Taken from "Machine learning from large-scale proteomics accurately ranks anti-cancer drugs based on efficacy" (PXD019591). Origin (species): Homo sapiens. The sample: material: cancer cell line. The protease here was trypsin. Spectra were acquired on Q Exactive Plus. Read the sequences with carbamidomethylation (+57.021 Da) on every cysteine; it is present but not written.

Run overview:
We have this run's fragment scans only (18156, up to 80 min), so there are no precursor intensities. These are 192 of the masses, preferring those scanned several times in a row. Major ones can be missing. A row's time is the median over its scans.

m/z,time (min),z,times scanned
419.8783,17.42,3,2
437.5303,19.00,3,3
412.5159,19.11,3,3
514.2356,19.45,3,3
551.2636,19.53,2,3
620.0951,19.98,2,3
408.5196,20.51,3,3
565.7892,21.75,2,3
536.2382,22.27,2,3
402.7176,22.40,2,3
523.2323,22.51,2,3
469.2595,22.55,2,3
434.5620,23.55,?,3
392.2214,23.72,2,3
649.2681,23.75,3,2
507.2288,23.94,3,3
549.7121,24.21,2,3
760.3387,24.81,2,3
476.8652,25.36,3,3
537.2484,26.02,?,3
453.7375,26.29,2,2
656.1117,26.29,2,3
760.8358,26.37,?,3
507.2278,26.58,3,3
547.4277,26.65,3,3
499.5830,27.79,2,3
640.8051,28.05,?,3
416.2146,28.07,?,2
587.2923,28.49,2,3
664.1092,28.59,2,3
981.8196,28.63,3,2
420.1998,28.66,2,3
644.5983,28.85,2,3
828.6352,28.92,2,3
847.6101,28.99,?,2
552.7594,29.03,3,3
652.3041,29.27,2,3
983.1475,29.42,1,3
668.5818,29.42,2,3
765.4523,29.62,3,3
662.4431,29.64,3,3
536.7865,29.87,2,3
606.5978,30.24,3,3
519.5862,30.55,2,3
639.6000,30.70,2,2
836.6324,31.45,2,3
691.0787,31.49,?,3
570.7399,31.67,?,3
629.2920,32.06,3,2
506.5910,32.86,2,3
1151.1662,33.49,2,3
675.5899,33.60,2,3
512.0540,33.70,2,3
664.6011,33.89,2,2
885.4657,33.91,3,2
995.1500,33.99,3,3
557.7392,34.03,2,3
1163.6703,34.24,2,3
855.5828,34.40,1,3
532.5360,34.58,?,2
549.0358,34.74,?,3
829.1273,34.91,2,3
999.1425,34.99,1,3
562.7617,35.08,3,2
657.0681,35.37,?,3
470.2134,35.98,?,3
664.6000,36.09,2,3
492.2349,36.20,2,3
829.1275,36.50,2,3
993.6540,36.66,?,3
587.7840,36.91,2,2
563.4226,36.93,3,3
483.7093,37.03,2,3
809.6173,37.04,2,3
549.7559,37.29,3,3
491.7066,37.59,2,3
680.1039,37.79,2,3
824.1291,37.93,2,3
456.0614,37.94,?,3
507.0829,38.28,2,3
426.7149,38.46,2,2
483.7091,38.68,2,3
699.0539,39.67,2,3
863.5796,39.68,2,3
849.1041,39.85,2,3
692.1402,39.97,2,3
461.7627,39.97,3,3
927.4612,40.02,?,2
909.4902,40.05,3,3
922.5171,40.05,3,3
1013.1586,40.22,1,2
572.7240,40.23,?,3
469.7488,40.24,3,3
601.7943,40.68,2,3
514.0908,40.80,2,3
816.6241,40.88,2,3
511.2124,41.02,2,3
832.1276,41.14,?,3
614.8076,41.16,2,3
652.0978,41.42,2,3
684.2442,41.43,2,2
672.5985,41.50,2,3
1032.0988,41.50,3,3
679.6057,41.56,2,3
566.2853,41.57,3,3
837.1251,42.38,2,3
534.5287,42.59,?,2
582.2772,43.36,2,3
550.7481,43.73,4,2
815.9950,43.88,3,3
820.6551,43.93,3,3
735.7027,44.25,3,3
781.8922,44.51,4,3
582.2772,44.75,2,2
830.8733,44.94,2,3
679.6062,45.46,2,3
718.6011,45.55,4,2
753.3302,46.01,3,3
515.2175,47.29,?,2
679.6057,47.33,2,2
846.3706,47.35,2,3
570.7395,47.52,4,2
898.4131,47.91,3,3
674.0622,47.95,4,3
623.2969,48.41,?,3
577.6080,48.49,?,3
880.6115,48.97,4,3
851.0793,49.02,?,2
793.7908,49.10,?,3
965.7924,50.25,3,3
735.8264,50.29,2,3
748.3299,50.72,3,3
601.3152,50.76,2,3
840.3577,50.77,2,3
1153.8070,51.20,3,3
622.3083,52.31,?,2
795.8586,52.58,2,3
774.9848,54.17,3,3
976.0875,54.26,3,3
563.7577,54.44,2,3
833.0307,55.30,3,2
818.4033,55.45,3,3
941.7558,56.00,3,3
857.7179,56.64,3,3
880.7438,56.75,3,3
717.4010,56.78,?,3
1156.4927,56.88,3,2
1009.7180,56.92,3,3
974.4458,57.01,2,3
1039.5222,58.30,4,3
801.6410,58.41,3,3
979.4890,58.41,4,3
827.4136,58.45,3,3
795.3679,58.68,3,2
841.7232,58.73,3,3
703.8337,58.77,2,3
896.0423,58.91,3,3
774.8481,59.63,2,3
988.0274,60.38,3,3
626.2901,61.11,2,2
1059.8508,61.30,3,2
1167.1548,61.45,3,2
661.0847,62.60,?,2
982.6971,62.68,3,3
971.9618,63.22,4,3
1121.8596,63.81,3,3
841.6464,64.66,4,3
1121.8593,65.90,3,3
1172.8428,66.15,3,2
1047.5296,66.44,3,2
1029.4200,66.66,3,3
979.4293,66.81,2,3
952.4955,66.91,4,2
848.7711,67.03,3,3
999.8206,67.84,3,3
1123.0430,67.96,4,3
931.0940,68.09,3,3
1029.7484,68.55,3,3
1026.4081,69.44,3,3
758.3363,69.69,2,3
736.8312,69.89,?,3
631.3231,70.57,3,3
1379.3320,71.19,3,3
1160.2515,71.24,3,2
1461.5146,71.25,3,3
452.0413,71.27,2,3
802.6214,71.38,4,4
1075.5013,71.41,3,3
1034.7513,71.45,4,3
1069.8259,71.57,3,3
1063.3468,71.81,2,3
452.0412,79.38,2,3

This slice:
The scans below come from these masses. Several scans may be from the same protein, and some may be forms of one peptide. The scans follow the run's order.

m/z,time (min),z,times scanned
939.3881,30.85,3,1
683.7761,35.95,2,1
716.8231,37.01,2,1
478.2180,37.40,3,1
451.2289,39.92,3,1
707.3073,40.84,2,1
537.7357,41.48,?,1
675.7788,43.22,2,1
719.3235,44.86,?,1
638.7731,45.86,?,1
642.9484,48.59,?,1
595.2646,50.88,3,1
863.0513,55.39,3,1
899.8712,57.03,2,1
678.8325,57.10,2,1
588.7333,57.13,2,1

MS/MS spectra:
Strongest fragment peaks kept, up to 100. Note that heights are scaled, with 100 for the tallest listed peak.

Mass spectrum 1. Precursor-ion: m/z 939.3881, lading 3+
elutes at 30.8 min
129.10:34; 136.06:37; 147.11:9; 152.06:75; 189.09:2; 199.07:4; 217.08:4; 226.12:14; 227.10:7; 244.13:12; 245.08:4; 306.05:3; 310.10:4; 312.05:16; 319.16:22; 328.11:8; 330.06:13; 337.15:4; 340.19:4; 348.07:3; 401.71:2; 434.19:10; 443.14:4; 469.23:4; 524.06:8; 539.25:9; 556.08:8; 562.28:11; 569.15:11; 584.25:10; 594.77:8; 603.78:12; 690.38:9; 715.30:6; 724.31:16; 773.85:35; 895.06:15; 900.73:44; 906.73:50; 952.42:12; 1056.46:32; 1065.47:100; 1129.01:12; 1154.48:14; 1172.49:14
Leading candidate: ESEDKPEIEDVGS[+79.9663]DEEEEKKDGDK (prob. 0.99)
Protein: Heat shock protein HSP 90-alpha (HSP90AA1, P07900)
Annotated peaks:
  129.10 y1-H2O
  147.11 y1
  189.09 a2
  199.07 b2-H2O
  217.08 b2
  227.10 internal PE
  244.13 y2-H2O
  245.08 internal ED
  319.16 y3
  328.11 b3-H2O
  340.19 internal PEI
  434.19 y4
  443.14 b4-H2O
  469.23 internal PEIE
  539.25 y9^2
  562.28 y5
  584.25 internal PEIED
  594.77 y10-H2O^2
  603.78 y10^2
  690.38 y6
  724.31 y13-H3PO4^2
  773.85 y14-H3PO4^2
  906.73 precursor-H3PO4^3
  952.42 y17-H3PO4^2
  1065.47 y19-H3PO4^2
  1154.48 b10-H2O
  1172.49 b10

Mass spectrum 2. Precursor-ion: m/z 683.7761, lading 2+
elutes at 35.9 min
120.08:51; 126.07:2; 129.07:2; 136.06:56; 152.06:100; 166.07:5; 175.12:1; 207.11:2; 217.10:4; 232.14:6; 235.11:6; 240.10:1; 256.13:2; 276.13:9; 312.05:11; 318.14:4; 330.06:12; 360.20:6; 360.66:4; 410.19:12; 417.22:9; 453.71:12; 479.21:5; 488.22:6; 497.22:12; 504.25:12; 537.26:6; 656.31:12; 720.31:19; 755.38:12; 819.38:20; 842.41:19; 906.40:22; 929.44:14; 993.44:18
Leading candidate: GAFSSVS[+79.9663]M[+15.9949]SGGAGR (prob. 0.99)
Protein: Keratin, type II cytoskeletal 4 (KRT4, P19013) (or a close relative), a common contaminant
Annotated peaks:
  120.08 imm(F)
  129.07 b2
  175.12 y1
  207.11 internal FS-CO
  217.10 internal FS-H2O
  232.14 y2
  235.11 internal FS
  276.13 b3
  360.20 y4
  360.66 y8-H3PO4^2
  410.19 y9-H3PO4^2
  417.22 y5
  453.71 y10-H3PO4^2
  497.22 y11-H3PO4^2
  504.25 y6
  720.31 y8-H3PO4
  819.38 y9-H3PO4
  906.40 y10-H3PO4
  993.44 y11-H3PO4

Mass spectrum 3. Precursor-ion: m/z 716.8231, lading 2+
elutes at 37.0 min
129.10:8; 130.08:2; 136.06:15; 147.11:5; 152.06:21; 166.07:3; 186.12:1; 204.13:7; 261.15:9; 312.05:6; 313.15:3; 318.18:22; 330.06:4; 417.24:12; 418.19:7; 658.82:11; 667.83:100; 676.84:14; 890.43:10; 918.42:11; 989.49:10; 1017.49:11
Leading candidate: RGFSCGS[+79.9663]AIVGGGK (prob. 0.45); alternatively RGFS[+79.9663]CGSAIVGGGK (prob. 0.45)
Protein: Keratin, type II cytoskeletal 4 (KRT4, P19013) (or a close relative), a common contaminant
Annotated peaks (top candidate):
  129.10 y1-H2O
  130.08 y1-NH3
  147.11 y1
  186.12 y2-H2O
  204.13 y2
  261.15 y3
  318.18 y4
  417.24 y5
  667.83 precursor-H3PO4^2
  918.42 b9-H3PO4
  1017.49 b10-H3PO4

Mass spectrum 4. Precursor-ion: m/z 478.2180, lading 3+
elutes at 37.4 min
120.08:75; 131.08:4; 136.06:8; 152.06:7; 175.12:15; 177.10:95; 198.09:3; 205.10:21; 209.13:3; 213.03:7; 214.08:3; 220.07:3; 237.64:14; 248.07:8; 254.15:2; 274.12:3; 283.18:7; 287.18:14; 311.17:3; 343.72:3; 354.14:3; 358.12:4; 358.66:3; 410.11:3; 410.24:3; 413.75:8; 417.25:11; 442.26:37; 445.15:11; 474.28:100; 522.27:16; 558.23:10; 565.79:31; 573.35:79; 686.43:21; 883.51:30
Leading candidate: GFSCGS[+79.9663]AIVGGGKR (prob. 0.99)
Protein: Keratin, type II cytoskeletal 4 (KRT4, P19013) (or a close relative), a common contaminant
Annotated peaks:
  120.08 imm(F)
  175.12 y1
  177.10 a2
  205.10 b2
  209.13 y4^2
  220.07 internal SC-CO
  237.64 y5^2
  248.07 internal SC
  274.12 b3-H2O
  287.18 y6^2
  343.72 y7^2
  413.75 y9-H3PO4^2
  417.25 y4
  442.26 y10-H3PO4^2
  474.28 y5
  522.27 y11-H3PO4^2
  565.79 y12-H3PO4^2
  573.35 y6
  686.43 y7
  883.51 y10-H3PO4

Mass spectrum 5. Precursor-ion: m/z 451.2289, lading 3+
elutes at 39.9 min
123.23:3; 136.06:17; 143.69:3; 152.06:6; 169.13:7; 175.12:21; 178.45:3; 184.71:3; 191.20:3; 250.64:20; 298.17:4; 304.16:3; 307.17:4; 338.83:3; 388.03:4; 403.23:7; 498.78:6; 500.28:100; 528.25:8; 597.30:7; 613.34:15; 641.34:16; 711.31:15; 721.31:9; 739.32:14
Leading candidate: NRTS[+79.9663]SIIPVER (prob. 0.55); alternatively NRT[+79.9663]SSIIPVER (prob. 0.25); alternatively NRTSS[+79.9663]IIPVER (prob. 0.15)
Protein: Receptor-type tyrosine-protein phosphatase zeta (PTPRZ1, P23471)
Annotated peaks (top candidate):
  175.12 y1
  250.64 y4^2
  304.16 y2
  403.23 y3
  500.28 y4
  528.25 b5-H3PO4
  641.34 b6-H3PO4
  711.31 a6
  721.31 b6-H2O
  739.32 b6

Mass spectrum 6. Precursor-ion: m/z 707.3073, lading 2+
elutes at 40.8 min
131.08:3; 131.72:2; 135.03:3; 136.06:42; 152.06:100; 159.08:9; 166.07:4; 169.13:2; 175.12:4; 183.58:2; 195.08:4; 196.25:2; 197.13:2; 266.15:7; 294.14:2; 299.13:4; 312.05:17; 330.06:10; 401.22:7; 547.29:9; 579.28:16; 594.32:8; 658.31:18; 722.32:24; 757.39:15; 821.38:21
Leading candidate: SAAS[+79.9663]PVVSSM[+15.9949]PER (prob. 0.99)
Protein: Protein SON (SON, P18583)
Annotated peaks:
  131.08 a2
  159.08 b2
  175.12 y1
  299.13 b4-H3PO4
  401.22 y3
  579.28 y11-H3PO4^2
  594.32 b7-H3PO4
  658.31 y6-CH4SO
  722.32 y6
  757.39 y7-CH4SO
  821.38 y7

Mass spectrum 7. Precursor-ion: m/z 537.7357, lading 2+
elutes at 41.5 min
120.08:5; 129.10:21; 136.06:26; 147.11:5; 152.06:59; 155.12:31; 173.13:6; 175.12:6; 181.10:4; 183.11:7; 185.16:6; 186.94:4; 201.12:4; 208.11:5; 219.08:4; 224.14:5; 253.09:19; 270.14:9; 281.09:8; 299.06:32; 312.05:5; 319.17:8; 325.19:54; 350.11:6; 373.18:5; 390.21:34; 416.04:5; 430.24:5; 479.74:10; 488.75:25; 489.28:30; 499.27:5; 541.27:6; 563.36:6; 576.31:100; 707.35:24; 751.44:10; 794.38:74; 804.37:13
Leading candidate: S[+79.9663]ISMSVAGSR (prob. 0.99)
Protein: Keratin, type II cytoskeletal 4 (KRT4, P19013) (or a close relative), a common contaminant
Annotated peaks:
  173.13 internal IS-CO
  175.12 y1
  183.11 b2-H3PO4
  201.12 internal IS
  219.08 internal SM
  253.09 a2
  270.14 b3-H3PO4
  281.09 b2
  319.17 y3
  350.11 b3-H2O
  373.18 y4-NH3
  390.21 y4
  488.75 precursor-H3PO4^2
  489.28 y5
  576.31 y6
  707.35 y7
  794.38 y8

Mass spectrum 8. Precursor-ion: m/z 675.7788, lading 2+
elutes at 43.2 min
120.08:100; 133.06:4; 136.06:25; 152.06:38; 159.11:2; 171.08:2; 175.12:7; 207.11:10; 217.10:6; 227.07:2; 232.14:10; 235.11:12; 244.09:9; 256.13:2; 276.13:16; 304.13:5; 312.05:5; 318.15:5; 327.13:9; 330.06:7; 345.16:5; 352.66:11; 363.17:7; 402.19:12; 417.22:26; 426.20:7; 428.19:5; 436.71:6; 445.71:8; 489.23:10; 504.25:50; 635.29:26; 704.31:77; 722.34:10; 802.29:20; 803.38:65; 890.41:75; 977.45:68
Compared with scan 2, the neutral mass is about 15.99 Da lighter. Shared peaks include scan 2's b3, y1, y2, y5 and y6.
Leading candidate: GAFSSVS[+79.9663]MSGGAGR (prob. 0.99)
Protein: Keratin, type II cytoskeletal 4 (KRT4, P19013) (or a close relative), a common contaminant
Annotated peaks:
  120.08 imm(F)
  175.12 y1
  217.10 internal FS-H2O
  232.14 y2
  235.11 internal FS
  276.13 b3
  318.15 y7^2
  345.16 b4-H2O
  352.66 y8-H3PO4^2
  363.17 b4
  402.19 y9-H3PO4^2
  417.22 y5
  445.71 y10-H3PO4^2
  489.23 y11-H3PO4^2
  504.25 y6
  635.29 y7
  704.31 y8-H3PO4
  802.29 y8
  803.38 y9-H3PO4
  890.41 y10-H3PO4
  977.45 y11-H3PO4

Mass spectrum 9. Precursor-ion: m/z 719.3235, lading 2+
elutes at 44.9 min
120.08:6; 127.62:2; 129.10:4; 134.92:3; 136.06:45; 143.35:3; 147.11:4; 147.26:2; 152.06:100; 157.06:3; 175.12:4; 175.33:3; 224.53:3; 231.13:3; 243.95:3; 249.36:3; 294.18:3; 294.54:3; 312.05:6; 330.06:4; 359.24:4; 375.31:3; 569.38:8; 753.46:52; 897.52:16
Leading candidate: NSGS[+79.9663]DGSPSPLLAR (prob. 0.55); alternatively NS[+79.9663]GSDGSPSPLLAR (prob. 0.35)
Protein: Nck-associated protein 5-like (NCKAP5L, Q9HCH0)
Annotated peaks (top candidate):
  175.12 y1
  359.24 y3
  569.38 y5
  753.46 y7
  897.52 y9

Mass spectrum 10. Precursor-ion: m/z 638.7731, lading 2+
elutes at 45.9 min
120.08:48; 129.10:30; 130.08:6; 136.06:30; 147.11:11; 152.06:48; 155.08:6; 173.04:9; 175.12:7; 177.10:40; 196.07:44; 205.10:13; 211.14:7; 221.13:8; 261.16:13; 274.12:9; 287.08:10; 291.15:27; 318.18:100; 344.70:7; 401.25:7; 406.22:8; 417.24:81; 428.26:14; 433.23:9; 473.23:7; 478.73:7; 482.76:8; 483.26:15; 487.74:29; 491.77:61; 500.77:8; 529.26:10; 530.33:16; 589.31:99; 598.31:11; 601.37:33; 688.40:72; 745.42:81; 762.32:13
Against scan 4, the neutral mass is about 156.10 Da lighter. The peaks in common include scan 4's b2. Shifted by that mass: that scan's y4 to 261.16 (y3 here), y5 to 318.18 (y4 here), y6 to 417.24 (y5 here), y7 to 530.33 (y6 here).
Leading candidate: GFS[+79.9663]CGSAIVGGGK (prob. 0.99)
Protein: Keratin, type II cytoskeletal 4 (KRT4, P19013) (or a close relative), a common contaminant
Annotated peaks:
  120.08 imm(F)
  129.10 y1-H2O
  130.08 y1-NH3
  147.11 y1
  177.10 a2
  205.10 b2
  261.16 y3
  274.12 b3-H3PO4
  318.18 y4
  417.24 y5
  487.74 y11-H3PO4^2
  530.33 y6
  601.37 y7
  688.40 y8
  745.42 y9
  762.32 b8-H3PO4

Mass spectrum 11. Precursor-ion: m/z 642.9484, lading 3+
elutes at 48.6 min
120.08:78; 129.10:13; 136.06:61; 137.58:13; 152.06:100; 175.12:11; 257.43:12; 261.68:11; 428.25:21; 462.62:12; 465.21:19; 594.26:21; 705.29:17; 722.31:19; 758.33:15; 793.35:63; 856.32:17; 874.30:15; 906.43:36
Leading candidate: KTS[+79.9663]DFNTFLAQEGCTK (prob. 0.45); alternatively KT[+79.9663]SDFNTFLAQEGCTK (prob. 0.40)
Protein: Cysteine and histidine-rich domain-containing protein 1 (CHORDC1, Q9UHD1)
Annotated peaks (top candidate):
  120.08 imm(F)
  129.10 y1-H2O
  465.21 y4
  594.26 y5
  705.29 y6-NH3
  722.31 y6
  793.35 y7
  856.32 b7-H2O
  906.43 y8

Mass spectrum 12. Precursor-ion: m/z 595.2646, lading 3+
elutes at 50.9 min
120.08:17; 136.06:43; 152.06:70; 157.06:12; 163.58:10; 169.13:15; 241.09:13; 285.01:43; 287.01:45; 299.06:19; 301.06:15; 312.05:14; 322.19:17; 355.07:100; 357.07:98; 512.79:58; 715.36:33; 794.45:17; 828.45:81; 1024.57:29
Leading candidate: S[+79.9663]DSFENPVLQQHFR (prob. 0.45); alternatively SDS[+79.9663]FENPVLQQHFR (prob. 0.45)
Protein: X-ray repair cross-complementing protein 6 (XRCC6, P12956)
Annotated peaks (top candidate):
  120.08 imm(F)
  322.19 y2
  512.79 y8^2
  715.36 y5
  828.45 y6
  1024.57 y8

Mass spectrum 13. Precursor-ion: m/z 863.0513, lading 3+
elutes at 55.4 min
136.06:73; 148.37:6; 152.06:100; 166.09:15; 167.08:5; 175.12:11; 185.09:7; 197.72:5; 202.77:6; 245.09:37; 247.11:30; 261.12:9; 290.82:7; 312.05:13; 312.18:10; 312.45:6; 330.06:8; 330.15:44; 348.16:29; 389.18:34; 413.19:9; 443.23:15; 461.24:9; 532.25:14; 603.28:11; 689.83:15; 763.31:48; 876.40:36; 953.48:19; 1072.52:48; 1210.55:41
Leading candidate: VM[+15.9949]TIPYQPM[+15.9949]PASS[+79.9663]PVICAGGQDR (prob. 0.70); alternatively VM[+15.9949]TIPYQPM[+15.9949]PAS[+79.9663]SPVICAGGQDR (prob. 0.15); alternatively VM[+15.9949]TIPY[+79.9663]QPM[+15.9949]PASSPVICAGGQDR (prob. 0.05)
Protein: Poly(rC)-binding protein 1 (PCBP1, Q15365)
Annotated peaks (top candidate):
  175.12 y1
  245.09 internal PM[+15.9949]
  247.11 b2
  261.12 internal PY
  330.15 b3-H2O
  348.16 b3
  389.18 internal PYQ
  413.19 internal PM[+15.9949]PA
  443.23 b4-H2O
  461.24 b4
  532.25 y5
  603.28 y6
  763.31 y7
  876.40 y8
  1072.52 y10

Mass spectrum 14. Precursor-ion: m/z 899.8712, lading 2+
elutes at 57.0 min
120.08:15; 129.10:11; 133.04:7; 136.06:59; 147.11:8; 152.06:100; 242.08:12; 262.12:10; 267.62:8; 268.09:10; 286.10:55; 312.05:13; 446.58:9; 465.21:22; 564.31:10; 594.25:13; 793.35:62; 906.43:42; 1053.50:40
Leading candidate: TS[+79.9663]DFNTFLAQEGCTK (prob. 0.65); alternatively T[+79.9663]SDFNTFLAQEGCTK (prob. 0.30)
Protein: Cysteine and histidine-rich domain-containing protein 1 (CHORDC1, Q9UHD1)
Annotated peaks (top candidate):
  120.08 imm(F)
  129.10 y1-H2O
  133.04 imm(C(cam))
  147.11 y1
  262.12 internal FN
  286.10 b3-H3PO4
  465.21 y4
  594.25 y5
  793.35 y7
  906.43 y8
  1053.50 y9

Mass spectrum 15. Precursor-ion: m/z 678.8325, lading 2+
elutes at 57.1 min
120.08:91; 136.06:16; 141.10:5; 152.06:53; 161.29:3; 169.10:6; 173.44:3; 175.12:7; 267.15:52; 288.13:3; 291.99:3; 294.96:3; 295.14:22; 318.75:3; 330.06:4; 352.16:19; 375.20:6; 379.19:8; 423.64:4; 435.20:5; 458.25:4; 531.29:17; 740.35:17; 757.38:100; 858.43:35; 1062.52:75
Leading candidate: no reliable match

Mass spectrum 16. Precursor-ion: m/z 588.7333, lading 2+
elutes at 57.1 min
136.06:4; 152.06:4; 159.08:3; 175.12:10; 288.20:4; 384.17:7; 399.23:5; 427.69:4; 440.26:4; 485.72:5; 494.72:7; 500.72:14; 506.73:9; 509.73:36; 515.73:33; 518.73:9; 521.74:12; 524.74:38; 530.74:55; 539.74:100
Leading candidate: none found

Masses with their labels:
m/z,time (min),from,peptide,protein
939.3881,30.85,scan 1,ESEDKPEIEDVGS[+79.9663]DEEEEKKDGDK,HSP90AA1
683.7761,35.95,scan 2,GAFSSVS[+79.9663]M[+15.9949]SGGAGR,"KRT4 (or a close relative), a contaminant"
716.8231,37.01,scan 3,RGFSCGS[+79.9663]AIVGGGK (site uncertain),"KRT4 (or a close relative), a contaminant"
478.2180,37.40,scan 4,GFSCGS[+79.9663]AIVGGGKR,"KRT4 (or a close relative), a contaminant"
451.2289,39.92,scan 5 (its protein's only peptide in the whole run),NRTS[+79.9663]SIIPVER (site uncertain),PTPRZ1 (rests on one peptide)
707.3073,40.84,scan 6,SAAS[+79.9663]PVVSSM[+15.9949]PER,SON
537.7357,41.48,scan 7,S[+79.9663]ISMSVAGSR,"KRT4 (or a close relative), a contaminant"
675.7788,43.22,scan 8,GAFSSVS[+79.9663]MSGGAGR,"KRT4 (or a close relative), a contaminant"
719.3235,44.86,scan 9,NSGS[+79.9663]DGSPSPLLAR (site uncertain),NCKAP5L
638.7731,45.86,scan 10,GFS[+79.9663]CGSAIVGGGK,"KRT4 (or a close relative), a contaminant"
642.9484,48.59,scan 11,KTS[+79.9663]DFNTFLAQEGCTK (site uncertain),CHORDC1
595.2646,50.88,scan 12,S[+79.9663]DSFENPVLQQHFR (site uncertain),XRCC6
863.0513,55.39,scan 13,VM[+15.9949]TIPYQPM[+15.9949]PASS[+79.9663]PVICAGGQDR (site uncertain),PCBP1
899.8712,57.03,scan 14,TS[+79.9663]DFNTFLAQEGCTK (site uncertain),CHORDC1
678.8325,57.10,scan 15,unlabelled,-
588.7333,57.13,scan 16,unlabelled,-

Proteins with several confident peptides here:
- Scans 2, 3, 4, 7, 8 and 10: 5 peptides of Keratin, type II cytoskeletal 4 (KRT4, P19013), a common contaminant. These scans cover residues 13-41 and 60-69 of its 520 residues.
- Scans 11 and 14: 2 peptides of Cysteine and histidine-rich domain-containing protein 1 (CHORDC1, Q9UHD1). These scans cover residues 198-213 of its 332 residues.